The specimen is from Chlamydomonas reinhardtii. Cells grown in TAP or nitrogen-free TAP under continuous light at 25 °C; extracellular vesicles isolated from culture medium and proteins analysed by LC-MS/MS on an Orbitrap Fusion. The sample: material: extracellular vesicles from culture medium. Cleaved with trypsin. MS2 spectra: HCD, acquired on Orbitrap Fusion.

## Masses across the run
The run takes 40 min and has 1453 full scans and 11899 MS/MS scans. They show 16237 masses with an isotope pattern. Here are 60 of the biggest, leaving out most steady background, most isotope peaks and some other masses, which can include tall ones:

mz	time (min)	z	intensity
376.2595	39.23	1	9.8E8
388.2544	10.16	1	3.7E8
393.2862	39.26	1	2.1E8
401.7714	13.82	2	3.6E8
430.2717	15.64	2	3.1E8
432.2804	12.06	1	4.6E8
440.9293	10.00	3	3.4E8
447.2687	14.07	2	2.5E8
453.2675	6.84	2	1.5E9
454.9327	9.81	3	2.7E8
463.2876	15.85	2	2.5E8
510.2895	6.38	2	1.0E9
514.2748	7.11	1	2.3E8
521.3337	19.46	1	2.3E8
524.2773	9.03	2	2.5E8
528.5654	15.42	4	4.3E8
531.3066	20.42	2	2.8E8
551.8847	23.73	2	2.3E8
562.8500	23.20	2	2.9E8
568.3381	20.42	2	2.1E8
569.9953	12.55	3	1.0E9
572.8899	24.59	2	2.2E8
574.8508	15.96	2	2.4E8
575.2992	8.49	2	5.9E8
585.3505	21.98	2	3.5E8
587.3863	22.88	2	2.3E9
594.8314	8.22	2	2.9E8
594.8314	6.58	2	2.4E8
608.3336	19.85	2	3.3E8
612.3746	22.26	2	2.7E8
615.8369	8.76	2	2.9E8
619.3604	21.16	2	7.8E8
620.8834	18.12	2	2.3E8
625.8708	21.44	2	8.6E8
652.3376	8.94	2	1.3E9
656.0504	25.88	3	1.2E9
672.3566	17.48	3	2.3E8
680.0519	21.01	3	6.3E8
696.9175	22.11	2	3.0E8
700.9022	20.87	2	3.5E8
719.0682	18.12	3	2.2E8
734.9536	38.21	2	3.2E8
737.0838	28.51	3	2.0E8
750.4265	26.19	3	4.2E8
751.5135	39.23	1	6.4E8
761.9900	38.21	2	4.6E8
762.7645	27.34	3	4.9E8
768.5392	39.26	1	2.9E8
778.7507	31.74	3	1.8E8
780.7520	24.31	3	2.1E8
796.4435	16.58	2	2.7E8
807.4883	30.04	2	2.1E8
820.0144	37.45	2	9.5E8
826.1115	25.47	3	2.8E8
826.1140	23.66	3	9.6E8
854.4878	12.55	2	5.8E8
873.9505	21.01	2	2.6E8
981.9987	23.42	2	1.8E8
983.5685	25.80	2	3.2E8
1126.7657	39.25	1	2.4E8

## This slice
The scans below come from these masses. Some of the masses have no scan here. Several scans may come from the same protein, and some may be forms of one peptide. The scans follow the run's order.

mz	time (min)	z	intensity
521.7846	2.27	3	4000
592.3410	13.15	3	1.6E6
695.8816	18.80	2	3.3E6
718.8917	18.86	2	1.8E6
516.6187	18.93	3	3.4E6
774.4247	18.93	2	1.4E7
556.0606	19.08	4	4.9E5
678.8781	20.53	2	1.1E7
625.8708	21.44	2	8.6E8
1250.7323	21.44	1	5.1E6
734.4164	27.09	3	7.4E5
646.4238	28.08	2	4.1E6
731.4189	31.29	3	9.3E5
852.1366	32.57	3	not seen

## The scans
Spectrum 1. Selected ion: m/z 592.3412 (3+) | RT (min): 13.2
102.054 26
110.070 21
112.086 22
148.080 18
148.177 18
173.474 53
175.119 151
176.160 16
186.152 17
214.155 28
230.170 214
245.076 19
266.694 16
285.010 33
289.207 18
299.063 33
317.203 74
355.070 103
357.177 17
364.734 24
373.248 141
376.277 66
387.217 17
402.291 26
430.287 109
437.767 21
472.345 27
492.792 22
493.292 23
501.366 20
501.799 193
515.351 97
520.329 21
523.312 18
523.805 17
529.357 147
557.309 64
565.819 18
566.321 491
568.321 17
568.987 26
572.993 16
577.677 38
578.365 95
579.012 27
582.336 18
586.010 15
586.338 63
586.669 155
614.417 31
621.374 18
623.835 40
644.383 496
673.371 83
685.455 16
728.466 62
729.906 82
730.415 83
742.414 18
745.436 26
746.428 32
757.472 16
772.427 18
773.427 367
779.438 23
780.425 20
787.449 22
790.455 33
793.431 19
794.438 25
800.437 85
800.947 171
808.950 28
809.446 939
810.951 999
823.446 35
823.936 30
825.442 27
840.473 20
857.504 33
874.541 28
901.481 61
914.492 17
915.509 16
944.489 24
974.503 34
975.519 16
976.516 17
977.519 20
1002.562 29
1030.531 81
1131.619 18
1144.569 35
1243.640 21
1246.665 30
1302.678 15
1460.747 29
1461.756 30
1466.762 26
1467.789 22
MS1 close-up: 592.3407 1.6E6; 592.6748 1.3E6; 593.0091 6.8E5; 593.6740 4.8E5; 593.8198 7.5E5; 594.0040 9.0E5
Best hit: [TMT6plex]-SLVDEQENVK[TMT6plex]R (confidence 0.99)
Protein: Ribulose bisphosphate carboxylase/oxygenase activase, chloroplastic (P23489)
Matched peaks: imm. E (102.054), imm. R-NH3 (112.086), y1+ (175.119), intact tag (230.170), internal-DE (245.076), y2++ (266.694), a1+ (289.207), b1+ (317.203), y4-NH3++ (364.734), y4++ (373.248), a2+ (402.291), b2+ (430.287), y5++ (437.767), y6-H2O++ (492.792), y6-NH3++ (493.292), a3+ (501.366), y6++ (501.799), y2-NH3+ (515.351), b3+ (529.357), y7-H2O++ (557.309), y7++ (566.321), parent-H2O+++ (586.338), parent-NH3+++ (586.669), y3-NH3+ (614.417), y8++ (623.835), b4+ (644.383), y9++ (673.371), y4-NH3+ (728.466), y10++ (729.906), a5+ (745.436), b5+ (773.427), b10++ (800.947), y5-NH3+ (857.504), y5+ (874.541), b6+ (901.481), b7+ (1030.531), y7+ (1131.619), b8+ (1144.569), b9+ (1243.640), y8+ (1246.665)

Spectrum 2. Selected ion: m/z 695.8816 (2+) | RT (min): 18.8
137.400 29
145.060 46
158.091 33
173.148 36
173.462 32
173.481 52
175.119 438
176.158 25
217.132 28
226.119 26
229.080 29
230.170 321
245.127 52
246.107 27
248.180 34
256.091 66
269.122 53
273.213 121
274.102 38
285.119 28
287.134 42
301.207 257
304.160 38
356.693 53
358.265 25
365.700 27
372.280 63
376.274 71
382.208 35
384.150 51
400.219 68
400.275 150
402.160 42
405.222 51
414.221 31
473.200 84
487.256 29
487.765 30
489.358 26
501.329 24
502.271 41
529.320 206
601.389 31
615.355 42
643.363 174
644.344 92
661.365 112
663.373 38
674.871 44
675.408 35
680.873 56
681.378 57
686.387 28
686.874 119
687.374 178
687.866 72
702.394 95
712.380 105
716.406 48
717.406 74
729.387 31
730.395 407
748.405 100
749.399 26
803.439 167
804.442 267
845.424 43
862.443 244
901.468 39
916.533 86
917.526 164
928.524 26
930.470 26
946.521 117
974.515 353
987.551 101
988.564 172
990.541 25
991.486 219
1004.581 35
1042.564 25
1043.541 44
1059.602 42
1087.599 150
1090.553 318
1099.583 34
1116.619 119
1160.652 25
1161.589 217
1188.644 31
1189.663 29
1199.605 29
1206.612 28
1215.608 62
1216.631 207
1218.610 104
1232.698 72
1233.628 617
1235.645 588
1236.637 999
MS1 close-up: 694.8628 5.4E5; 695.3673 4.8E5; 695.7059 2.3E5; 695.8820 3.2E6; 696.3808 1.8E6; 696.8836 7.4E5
Best hit: [TMT6plex]-AVENSPFLER (confidence 0.99)
Protein: Histidine kinase/HSP90-like ATPase domain-containing protein (CHLRE_09g386750v5, A8J1U1)
Matched peaks: y1-NH3+ (158.091), y1+ (175.119), internal-PF-CO (217.132), intact tag (230.170), internal-PF (245.127), a1+ (273.213), y2-NH3+ (287.134), b1+ (301.207), y2+ (304.160), y6-H2O++ (365.700), a2+ (372.280), y3-NH3+ (400.219), b2+ (400.275), internal-PFLE (487.256), a3+ (501.329), b3+ (529.320), b4+ (643.363), y5-NH3+ (644.344), y5+ (661.365), parent-H2O++ (686.874), parent-NH3++ (687.374), a5+ (702.394), b5-H2O+ (712.380), b5+ (730.395), y6+ (748.405), y7-NH3+ (845.424), y7+ (862.443), a7+ (946.521), b7+ (974.515), y8+ (991.486), a8+ (1059.602), b8+ (1087.599), y9+ (1090.553), a9+ (1188.644), b9-NH3+ (1199.605), b9+ (1216.631)

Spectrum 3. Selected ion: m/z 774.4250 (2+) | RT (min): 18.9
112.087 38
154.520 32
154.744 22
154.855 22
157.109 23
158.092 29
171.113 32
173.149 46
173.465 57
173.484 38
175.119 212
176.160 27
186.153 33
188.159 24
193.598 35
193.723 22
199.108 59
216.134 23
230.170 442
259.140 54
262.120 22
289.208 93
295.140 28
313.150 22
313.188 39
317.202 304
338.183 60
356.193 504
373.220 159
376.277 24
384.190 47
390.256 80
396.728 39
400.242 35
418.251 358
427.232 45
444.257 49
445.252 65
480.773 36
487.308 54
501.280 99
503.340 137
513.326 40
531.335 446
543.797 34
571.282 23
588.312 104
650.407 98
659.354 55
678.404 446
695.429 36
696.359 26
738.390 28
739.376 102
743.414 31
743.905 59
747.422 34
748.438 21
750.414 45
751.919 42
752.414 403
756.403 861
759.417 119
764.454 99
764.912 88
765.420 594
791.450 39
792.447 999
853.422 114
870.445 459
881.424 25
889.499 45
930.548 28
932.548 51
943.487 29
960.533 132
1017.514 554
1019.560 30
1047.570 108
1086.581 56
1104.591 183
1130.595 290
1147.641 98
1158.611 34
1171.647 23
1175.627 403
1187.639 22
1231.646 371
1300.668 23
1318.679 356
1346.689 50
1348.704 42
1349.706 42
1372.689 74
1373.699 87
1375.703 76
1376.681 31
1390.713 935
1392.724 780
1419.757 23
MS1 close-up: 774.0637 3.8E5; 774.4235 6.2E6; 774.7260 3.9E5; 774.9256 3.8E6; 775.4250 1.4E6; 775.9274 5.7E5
Best hit: [TMT6plex]-STLFNPASGAPTR (confidence 0.99)
Protein: Peptidase M11 gametolysin domain-containing protein (CHLRE_06g278152v5, A0A2K3DP11)
Matched peaks: imm. R-NH3 (112.087), y1-H2O+ (157.109), y1-NH3+ (158.092), internal-PT-CO (171.113), y1+ (175.119), internal-PT (199.108), intact tag (230.170), y2-NH3+ (259.140), internal-FN (262.120), a1+ (289.208), internal-PASG (313.150), b1+ (317.202), y3-NH3+ (356.193), y3+ (373.220), internal-PASGA (384.190), a2+ (390.256), b2-H2O+ (400.242), b2+ (418.251), y4-NH3+ (427.232), y4+ (444.257), y5+ (501.280), a3+ (503.340), b3-H2O+ (513.326), b3+ (531.335), y6-NH3+ (571.282), y6+ (588.312), a4+ (650.407), y7+ (659.354), b4+ (678.404), y8-H2O+ (738.390), y8-NH3+ (739.376), y8+ (756.403), a5+ (764.454), parent-H2O++ (765.420), b5+ (792.447), y9-NH3+ (853.422), y9+ (870.445), b6+ (889.499), a7+ (932.548), b7+ (960.533), y10+ (1017.514), b8+ (1047.570), b9-H2O+ (1086.581), b9+ (1104.591), y11+ (1130.595), a10+ (1147.641), b10-NH3+ (1158.611), b10+ (1175.627), y12+ (1231.646)

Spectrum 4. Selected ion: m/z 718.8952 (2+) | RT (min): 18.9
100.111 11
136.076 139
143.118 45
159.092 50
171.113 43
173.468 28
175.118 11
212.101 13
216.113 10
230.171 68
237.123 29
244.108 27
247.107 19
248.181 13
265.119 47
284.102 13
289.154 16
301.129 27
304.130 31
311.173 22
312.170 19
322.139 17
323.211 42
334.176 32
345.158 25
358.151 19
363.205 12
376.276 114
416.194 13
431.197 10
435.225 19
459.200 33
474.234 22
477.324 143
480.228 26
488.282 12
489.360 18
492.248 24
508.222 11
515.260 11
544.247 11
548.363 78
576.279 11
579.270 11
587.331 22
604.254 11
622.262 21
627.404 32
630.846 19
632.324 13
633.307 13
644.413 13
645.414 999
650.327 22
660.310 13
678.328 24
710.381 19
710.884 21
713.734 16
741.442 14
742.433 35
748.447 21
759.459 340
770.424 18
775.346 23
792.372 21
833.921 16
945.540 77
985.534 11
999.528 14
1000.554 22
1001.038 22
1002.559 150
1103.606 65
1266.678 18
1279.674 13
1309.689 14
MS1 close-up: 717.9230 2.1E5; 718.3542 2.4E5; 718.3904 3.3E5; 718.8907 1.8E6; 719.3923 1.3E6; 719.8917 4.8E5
Best hit: AVYTGWNPATK[TMT6plex] (confidence 0.90)
Protein: Hydroxyproline-rich cell wall protein (CHLRE_16g693500v5, A0A2K3CSG2)
Matched peaks: imm. Y (136.076), a2+ (143.118), imm. W (159.092), b2+ (171.113), internal-NP (212.101), internal-GW-CO (216.113), intact tag (230.171), internal-YT-CO (237.123), internal-GW (244.108), internal-YT-H2O (247.107), internal-YT (265.119), internal-WN (301.129), internal-YTG-H2O (304.130), internal-YTG (322.139), b3+ (334.176), internal-TGW (345.158), internal-GWN (358.151), y1+ (376.276), b4+ (435.225), internal-TGWN (459.200), b5-H2O+ (474.234), y2+ (477.324), b5+ (492.248), internal-YTGW (508.222), y3+ (548.363), y4-H2O+ (627.404), y4+ (645.414), b6-H2O+ (660.310), b6+ (678.328), parent-NH3++ (710.381), parent-NH3++ iso1 (710.884), y5-H2O+ (741.442), y5-NH3+ (742.433), y5+ (759.459), b7-NH3+ (775.346), b7+ (792.372), y6+ (945.540), y7-NH3+ (985.534), y7+ (1002.559), y8+ (1103.606), y9+ (1266.678)

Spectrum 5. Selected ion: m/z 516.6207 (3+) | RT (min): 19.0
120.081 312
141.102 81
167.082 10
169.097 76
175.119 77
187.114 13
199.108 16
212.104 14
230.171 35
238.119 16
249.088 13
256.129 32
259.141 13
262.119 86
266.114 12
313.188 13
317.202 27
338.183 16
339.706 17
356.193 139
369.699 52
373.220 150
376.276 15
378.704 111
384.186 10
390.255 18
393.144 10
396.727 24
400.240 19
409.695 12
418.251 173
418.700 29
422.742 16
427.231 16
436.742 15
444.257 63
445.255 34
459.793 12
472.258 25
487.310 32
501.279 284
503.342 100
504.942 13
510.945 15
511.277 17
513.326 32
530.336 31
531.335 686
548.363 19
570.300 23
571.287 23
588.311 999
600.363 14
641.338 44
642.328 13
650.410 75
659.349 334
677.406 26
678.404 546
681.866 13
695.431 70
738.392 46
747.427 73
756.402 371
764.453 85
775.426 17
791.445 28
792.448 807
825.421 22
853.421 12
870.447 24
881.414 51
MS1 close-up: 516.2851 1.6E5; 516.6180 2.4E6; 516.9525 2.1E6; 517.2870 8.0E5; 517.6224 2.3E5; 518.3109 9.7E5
The same neutral mass as scan 3, in a different charge state and at about the same time. The peaks in common include scan 3's y1+, y3+, y4+, y5+, y6+, y7+, y8+ and y9+.
Best hit: [TMT6plex]-STLFNPASGAPTR (confidence 0.99)
Protein: Peptidase M11 gametolysin domain-containing protein (CHLRE_06g278152v5, A0A2K3DP11)
Matched peaks: imm. F (120.081), internal-PA-CO (141.102), internal-PA (169.097), y1+ (175.119), y3++ (187.114), internal-PT (199.108), internal-NP (212.104), intact tag (230.171), internal-PAS-H2O (238.119), internal-PAS (256.129), y2-NH3+ (259.141), internal-FN (262.119), b1+ (317.202), y3-NH3+ (356.193), y8-H2O++ (369.699), y3+ (373.220), y8++ (378.704), internal-PASGA (384.186), a2+ (390.255), b2-H2O+ (400.240), b2+ (418.251), y4-NH3+ (427.231), y4+ (444.257), internal-LFNP (472.258), y5+ (501.279), a3+ (503.342), parent-NH3+++ (510.945), parent-NH3+++ iso1 (511.277), b3-H2O+ (513.326), b3+ (531.335), y6-H2O+ (570.300), y6-NH3+ (571.287), y6+ (588.311), y7-H2O+ (641.338), y7-NH3+ (642.328), a4+ (650.410), y7+ (659.349), b4+ (678.404), y8-H2O+ (738.392), y8+ (756.402), a5+ (764.453), b5-NH3+ (775.426), b5+ (792.448), y9-NH3+ (853.421), y9+ (870.447)

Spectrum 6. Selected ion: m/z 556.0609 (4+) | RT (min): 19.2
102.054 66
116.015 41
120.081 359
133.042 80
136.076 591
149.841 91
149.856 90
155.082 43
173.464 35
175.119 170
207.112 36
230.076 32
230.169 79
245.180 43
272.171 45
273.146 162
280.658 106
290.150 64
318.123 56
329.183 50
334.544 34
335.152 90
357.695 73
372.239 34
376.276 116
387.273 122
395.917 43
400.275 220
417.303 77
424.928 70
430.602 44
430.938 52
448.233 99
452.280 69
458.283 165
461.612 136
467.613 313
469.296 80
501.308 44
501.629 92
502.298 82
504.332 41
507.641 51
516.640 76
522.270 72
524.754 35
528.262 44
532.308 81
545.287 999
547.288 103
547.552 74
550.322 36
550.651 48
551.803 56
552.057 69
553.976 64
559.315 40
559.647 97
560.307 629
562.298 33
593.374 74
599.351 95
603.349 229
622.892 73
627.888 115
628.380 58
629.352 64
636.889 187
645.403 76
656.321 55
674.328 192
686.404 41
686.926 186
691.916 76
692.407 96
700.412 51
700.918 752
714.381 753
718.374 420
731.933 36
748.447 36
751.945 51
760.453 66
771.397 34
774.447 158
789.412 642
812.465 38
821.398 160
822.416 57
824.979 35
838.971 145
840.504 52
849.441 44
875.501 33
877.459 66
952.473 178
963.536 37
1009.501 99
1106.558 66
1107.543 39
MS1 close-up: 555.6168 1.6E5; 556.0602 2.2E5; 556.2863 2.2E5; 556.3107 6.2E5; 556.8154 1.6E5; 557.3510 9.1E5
Best hit: [TMT6plex]-RK[TMT6plex]EELASQFEPLC[Carbamidomethyl]R (confidence 0.99)
Protein: Histidine kinase/HSP90-like ATPase domain-containing protein (CHLRE_09g386750v5, A8J1U1)
Matched peaks: imm. E (102.054), imm. F (120.081), imm. C(cam) (133.042), y1+ (175.119), intact tag (230.169), y4++ (273.146), y2-NH3+ (318.123), b4+++ (334.544), y2+ (335.152), b5+++ (372.239), b6+++ (395.917), b7+++ (424.928), y3+ (448.233), b8+++ (467.613), b4++ (501.308), b9+++ (516.640), y4-NH3+ (528.262), y4+ (545.287), parent-NH3++++ (551.803), parent-NH3++++ iso1 (552.057), b10+++ (559.647), b6++ (593.374), b7-H2O++ (627.888), b7-NH3++ (628.380), b7++ (636.889), y5-H2O+ (656.321), y5+ (674.328), b8-H2O++ (691.916), b8-NH3++ (692.407), b8++ (700.918), b9++ (774.447), y6+ (821.398), b10++ (838.971), y9+ (1107.543)

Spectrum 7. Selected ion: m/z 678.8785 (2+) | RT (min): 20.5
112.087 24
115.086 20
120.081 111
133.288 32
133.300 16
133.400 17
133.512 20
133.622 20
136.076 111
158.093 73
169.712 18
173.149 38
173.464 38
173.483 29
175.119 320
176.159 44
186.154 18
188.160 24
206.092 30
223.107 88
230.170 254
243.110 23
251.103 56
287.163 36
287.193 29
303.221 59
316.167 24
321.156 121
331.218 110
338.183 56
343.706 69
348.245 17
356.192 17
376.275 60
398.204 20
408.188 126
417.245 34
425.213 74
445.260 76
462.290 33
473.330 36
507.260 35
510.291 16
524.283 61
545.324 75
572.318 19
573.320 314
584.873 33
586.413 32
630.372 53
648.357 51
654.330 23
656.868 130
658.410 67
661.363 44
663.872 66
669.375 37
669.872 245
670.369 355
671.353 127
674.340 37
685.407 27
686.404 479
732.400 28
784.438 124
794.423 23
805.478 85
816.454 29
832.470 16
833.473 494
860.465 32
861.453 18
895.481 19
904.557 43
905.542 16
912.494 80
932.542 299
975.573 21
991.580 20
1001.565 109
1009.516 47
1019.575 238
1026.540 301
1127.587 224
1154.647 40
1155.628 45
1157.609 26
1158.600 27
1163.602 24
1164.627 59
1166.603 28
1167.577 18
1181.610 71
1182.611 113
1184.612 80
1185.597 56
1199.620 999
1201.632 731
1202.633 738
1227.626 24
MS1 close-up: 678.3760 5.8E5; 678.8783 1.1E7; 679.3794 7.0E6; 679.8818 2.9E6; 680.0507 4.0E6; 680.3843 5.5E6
Best hit: [TMT6plex]-TNQLFVSYR (confidence 0.99)
Protein: Peptidase M11 gametolysin domain-containing protein (CHLRE_06g278152v5, A0A2K3DP11)
Matched peaks: imm. R-NH3 (112.087), imm. F (120.081), imm. Y (136.076), y1-NH3+ (158.093), y1+ (175.119), internal-SY-CO (223.107), intact tag (230.170), internal-NQ (243.110), internal-SY (251.103), a1+ (303.221), y2-NH3+ (321.156), b1+ (331.218), y2+ (338.183), internal-NQL (356.192), y3-NH3+ (408.188), y3+ (425.213), b2+ (445.260), y4-NH3+ (507.260), y4+ (524.283), a3+ (545.324), b3+ (573.320), y5-NH3+ (654.330), a4+ (658.410), b4-NH3+ (669.375), parent-H2O++ (669.872), parent-NH3++ (670.369), y5+ (671.353), b4+ (686.404), y6+ (784.438), a5+ (805.478), b5+ (833.473), y7+ (912.494), b6+ (932.542), a7+ (991.580), b7-H2O+ (1001.565), y8-NH3+ (1009.516), b7+ (1019.575), y8+ (1026.540), b8-H2O+ (1164.627)

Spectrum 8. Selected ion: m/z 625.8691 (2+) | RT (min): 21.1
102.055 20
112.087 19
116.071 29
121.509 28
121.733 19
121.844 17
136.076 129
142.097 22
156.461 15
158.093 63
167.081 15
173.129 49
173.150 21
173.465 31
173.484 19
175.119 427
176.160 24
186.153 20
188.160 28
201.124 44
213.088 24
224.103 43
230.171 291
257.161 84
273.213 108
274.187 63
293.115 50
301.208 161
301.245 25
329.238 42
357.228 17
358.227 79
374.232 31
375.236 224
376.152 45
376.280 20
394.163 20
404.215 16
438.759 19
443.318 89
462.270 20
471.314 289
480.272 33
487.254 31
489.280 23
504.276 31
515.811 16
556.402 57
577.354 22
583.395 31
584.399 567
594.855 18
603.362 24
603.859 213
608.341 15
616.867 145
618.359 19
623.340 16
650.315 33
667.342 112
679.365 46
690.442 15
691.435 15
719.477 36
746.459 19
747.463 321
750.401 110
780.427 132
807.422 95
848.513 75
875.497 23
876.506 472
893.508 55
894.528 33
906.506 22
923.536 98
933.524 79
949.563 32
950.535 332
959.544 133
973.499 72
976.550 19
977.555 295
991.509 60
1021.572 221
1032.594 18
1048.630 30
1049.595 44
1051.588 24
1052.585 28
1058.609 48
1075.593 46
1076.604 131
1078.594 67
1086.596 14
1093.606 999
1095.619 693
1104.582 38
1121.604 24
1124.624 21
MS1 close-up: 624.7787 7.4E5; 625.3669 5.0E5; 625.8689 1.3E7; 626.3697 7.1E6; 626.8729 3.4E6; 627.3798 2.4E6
Best hit: [TMT6plex]-AGLIYETVR (confidence 0.99)
Protein: Hydroxyproline-rich cell wall protein (CHLRE_16g693500v5, A0A2K3CSG2)
Matched peaks: imm. E (102.055), imm. R-NH3 (112.087), imm. Y (136.076), y1-NH3+ (158.093), internal-TV-CO (173.129), y1+ (175.119), internal-TV (201.124), intact tag (230.171), y2-NH3+ (257.161), a1+ (273.213), y2+ (274.187), internal-YE (293.115), b1+ (301.208), y3-H2O+ (357.228), b2+ (358.227), y3+ (375.236), internal-YET-H2O (376.152), internal-YET (394.163), a3+ (443.318), b3+ (471.314), y4-NH3+ (487.254), y4+ (504.276), a4+ (556.402), b4+ (584.399), parent-H2O++ (616.867), y5-NH3+ (650.315), y5+ (667.342), b5+ (747.463), y6+ (780.427), a6+ (848.513), y7-H2O+ (875.497), b6+ (876.506), y7+ (893.508), a7+ (949.563), y8+ (950.535), b7-H2O+ (959.544), b7+ (977.555), b8-H2O+ (1058.609)

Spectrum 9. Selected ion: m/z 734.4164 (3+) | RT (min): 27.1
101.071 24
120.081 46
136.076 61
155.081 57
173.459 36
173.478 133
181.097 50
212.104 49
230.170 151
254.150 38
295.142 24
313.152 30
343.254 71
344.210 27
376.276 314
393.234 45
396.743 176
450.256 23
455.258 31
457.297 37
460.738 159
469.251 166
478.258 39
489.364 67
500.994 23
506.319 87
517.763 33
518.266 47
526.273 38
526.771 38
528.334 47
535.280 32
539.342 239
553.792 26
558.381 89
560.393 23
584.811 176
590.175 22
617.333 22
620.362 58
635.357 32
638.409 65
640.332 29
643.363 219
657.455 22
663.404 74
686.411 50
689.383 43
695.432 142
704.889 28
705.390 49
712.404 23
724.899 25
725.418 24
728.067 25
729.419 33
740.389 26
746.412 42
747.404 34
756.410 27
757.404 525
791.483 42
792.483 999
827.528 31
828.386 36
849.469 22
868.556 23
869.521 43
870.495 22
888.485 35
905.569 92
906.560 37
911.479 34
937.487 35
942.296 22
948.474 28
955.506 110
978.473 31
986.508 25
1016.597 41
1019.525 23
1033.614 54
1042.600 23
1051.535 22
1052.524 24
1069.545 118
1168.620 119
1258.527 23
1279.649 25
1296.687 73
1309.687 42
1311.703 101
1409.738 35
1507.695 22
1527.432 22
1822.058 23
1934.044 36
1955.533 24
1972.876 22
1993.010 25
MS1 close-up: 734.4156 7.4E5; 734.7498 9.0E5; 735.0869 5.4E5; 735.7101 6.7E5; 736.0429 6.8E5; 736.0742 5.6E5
Best hit: [TMT6plex]-NIADNPTNVQLPGVYK[TMT6plex] (confidence 0.99)
Protein: Ribulose bisphosphate carboxylase/oxygenase activase, chloroplastic (P23489)
Matched peaks: imm. Q (101.071), imm. Y (136.076), internal-PG (155.081), internal-NP (212.104), intact tag (230.170), internal-PGV (254.150), internal-NPT-H2O (295.142), internal-NPT (313.152), b1+ (344.210), y1+ (376.276), y5++ (396.743), b2+ (457.297), b3+ (528.334), y2+ (539.342), y3+ (638.409), b4+ (643.363), y4+ (695.432), b5-NH3+ (740.389), b5+ (757.404), y5+ (792.483), y6+ (905.569), b7-H2O+ (937.487), b7+ (955.506), y7-NH3+ (1016.597), y7+ (1033.614), b8-H2O+ (1051.535), b8-NH3+ (1052.524), b8+ (1069.545), b9+ (1168.620), b10-NH3+ (1279.649), b10+ (1296.687)

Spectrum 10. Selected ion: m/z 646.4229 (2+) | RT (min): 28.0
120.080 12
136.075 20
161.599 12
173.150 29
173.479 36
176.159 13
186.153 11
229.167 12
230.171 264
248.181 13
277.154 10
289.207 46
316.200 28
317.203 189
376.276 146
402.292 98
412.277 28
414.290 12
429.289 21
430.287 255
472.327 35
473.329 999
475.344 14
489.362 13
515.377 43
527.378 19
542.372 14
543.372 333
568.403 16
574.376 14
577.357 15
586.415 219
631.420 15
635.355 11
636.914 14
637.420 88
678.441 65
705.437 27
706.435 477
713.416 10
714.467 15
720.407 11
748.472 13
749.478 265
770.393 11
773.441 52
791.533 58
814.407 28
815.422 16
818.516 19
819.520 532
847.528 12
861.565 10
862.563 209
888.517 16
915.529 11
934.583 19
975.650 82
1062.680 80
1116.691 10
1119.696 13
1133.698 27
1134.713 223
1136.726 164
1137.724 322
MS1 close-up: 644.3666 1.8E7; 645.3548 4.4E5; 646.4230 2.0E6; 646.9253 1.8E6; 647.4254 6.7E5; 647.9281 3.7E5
Best hit: [TMT6plex]-SILYLPK[TMT6plex] (confidence 0.99)
Protein: Histidine kinase/HSP90-like ATPase domain-containing protein (CHLRE_09g386750v5, A8J1U1)
Matched peaks: imm. Y (136.075), intact tag (230.171), internal-LY (277.154), a1+ (289.207), b1+ (317.203), y1+ (376.276), a2+ (402.292), b2-H2O+ (412.277), b2+ (430.287), y2+ (473.329), a3+ (515.377), b3+ (543.372), y3-H2O+ (568.403), y3+ (586.415), parent-H2O++ (637.420), a4+ (678.441), b4+ (706.435), y4+ (749.478), b5+ (819.520), y5+ (862.563), y6+ (975.650)

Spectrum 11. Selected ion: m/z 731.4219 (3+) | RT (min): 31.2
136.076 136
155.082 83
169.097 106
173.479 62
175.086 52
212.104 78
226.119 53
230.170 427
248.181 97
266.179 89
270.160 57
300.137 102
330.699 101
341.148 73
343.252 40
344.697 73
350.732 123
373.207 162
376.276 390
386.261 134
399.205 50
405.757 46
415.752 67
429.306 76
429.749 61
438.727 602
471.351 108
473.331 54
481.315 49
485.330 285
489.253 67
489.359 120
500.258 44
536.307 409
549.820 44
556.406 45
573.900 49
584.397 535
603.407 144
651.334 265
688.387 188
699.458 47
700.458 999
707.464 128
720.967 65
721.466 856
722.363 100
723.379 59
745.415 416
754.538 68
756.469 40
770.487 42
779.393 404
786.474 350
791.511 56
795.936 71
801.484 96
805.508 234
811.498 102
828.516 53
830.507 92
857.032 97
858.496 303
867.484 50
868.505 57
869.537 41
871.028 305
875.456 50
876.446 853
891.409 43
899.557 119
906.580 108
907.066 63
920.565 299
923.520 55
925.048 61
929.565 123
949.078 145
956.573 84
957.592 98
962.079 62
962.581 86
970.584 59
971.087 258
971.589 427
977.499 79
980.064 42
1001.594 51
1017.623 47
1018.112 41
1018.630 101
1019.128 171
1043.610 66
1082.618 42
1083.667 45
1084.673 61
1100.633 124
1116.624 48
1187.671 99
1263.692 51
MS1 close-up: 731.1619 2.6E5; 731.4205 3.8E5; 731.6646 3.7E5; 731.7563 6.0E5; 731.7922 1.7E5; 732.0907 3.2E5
Best hit: [TMT6plex]-GVVVW[Oxidation]IGSGYTQPNLK[TMT6plex] (confidence 0.75)
Protein: Hydroxyproline-rich cell wall protein (CHLRE_16g693500v5, A0A2K3CSG2), if the peptide is right
Matched peaks: imm. Y (136.076), intact tag (230.170), y4++ (350.732), y1+ (376.276), b2+ (386.261), y2-H2O+ (471.351), b3+ (485.330), y2+ (489.359), a4+ (556.406), b4+ (584.397), y3+ (603.407), y4+ (700.458), b5+ (786.474), y12-H2O++ (795.936), y5+ (828.516), b6+ (899.557), y6+ (929.565), b7+ (956.573), b8+ (1043.610), b9-H2O+ (1082.618), b9+ (1100.633), b10+ (1263.692)

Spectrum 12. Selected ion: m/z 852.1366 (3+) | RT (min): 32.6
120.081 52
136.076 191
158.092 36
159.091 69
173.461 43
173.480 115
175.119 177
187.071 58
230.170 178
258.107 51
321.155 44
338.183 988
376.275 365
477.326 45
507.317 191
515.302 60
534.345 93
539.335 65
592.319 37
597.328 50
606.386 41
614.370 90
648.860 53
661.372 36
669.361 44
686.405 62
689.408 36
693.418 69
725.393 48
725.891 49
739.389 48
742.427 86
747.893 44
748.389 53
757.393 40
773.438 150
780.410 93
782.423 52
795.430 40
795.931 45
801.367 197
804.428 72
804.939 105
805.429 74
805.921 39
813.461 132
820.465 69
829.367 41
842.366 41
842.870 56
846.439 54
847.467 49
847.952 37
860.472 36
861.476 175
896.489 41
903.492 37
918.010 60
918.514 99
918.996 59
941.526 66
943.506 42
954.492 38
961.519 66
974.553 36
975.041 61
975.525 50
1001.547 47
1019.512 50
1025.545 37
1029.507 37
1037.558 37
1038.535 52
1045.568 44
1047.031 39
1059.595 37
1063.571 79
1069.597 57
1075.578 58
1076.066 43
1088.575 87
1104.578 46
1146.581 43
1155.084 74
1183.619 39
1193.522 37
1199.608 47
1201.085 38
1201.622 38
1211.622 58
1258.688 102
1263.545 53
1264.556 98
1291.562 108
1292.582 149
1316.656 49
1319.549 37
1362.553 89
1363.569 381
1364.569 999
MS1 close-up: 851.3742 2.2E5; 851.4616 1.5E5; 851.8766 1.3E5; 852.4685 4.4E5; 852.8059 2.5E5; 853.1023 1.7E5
Best hit: [TMT6plex]-DAVVQAQQNLGLSDISFYK[TMT6plex] (confidence 0.99)
Protein: Peptidase M11 gametolysin domain-containing protein (CHLRE_06g278152v5, A0A2K3DP11)
Matched peaks: imm. F (120.081), imm. Y (136.076), intact tag (230.170), y1+ (376.275), b3+ (515.302), y2+ (539.335), b4+ (614.370), y3+ (686.405), b5-NH3+ (725.393), b5+ (742.427), y4+ (773.438), b6+ (813.461), b7+ (941.526), y6+ (1001.547), b8+ (1069.597), y7+ (1088.575), b9+ (1183.619), y9+ (1258.688)

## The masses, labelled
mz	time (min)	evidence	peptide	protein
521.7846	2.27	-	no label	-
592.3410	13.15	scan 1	[TMT6plex]-SLVDEQENVK[TMT6plex]R	Ribulose bisphosphate carboxylase/oxygenase activase, chloroplastic (P23489)
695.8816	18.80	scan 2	[TMT6plex]-AVENSPFLER	Histidine kinase/HSP90-like ATPase domain-containing protein (A8J1U1)
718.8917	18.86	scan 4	AVYTGWNPATK[TMT6plex]	Hydroxyproline-rich cell wall protein (A0A2K3CSG2)
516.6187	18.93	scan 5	[TMT6plex]-STLFNPASGAPTR	Peptidase M11 gametolysin domain-containing protein (A0A2K3DP11)
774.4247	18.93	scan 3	[TMT6plex]-STLFNPASGAPTR	Peptidase M11 gametolysin domain-containing protein (A0A2K3DP11)
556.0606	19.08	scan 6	[TMT6plex]-RK[TMT6plex]EELASQFEPLC[Carbamidomethyl]R	Histidine kinase/HSP90-like ATPase domain-containing protein (A8J1U1)
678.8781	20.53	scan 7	[TMT6plex]-TNQLFVSYR	Peptidase M11 gametolysin domain-containing protein (A0A2K3DP11)
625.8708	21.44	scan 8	[TMT6plex]-AGLIYETVR	Hydroxyproline-rich cell wall protein (A0A2K3CSG2)
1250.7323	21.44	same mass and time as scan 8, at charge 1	[TMT6plex]-AGLIYETVR	Hydroxyproline-rich cell wall protein (A0A2K3CSG2)
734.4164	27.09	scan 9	[TMT6plex]-NIADNPTNVQLPGVYK[TMT6plex]	Ribulose bisphosphate carboxylase/oxygenase activase, chloroplastic (P23489)
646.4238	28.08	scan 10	[TMT6plex]-SILYLPK[TMT6plex]	Histidine kinase/HSP90-like ATPase domain-containing protein (A8J1U1)
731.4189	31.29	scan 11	[TMT6plex]-GVVVW[Oxidation]IGSGYTQPNLK[TMT6plex] (uncertain)	Hydroxyproline-rich cell wall protein (A0A2K3CSG2), if the peptide is right
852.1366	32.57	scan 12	[TMT6plex]-DAVVQAQQNLGLSDISFYK[TMT6plex]	Peptidase M11 gametolysin domain-containing protein (A0A2K3DP11)

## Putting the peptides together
- Scans 1 and 9: 2 peptides of Ribulose bisphosphate carboxylase/oxygenase activase, chloroplastic (P23489). These scans cover residues 229-244 and 371-381 of its 408 residues.
- Scans 2, 6 and 10: 3 peptides of Histidine kinase/HSP90-like ATPase domain-containing protein (CHLRE_09g386750v5, A8J1U1). These scans cover residues 312-318, 474-483 and 533-546 of its 705 residues.
- Scans 3, 5, 7 and 12: 3 peptides of Peptidase M11 gametolysin domain-containing protein (CHLRE_06g278152v5, A0A2K3DP11). These scans cover residues 310-322, 385-403 and 565-573 of its 1036 residues.
- Scans 4 and 8: 2 peptides of Hydroxyproline-rich cell wall protein (CHLRE_16g693500v5, A0A2K3CSG2). These scans cover residues 42-50 and 182-192 of its 421 residues. Scan 11 may belong here too.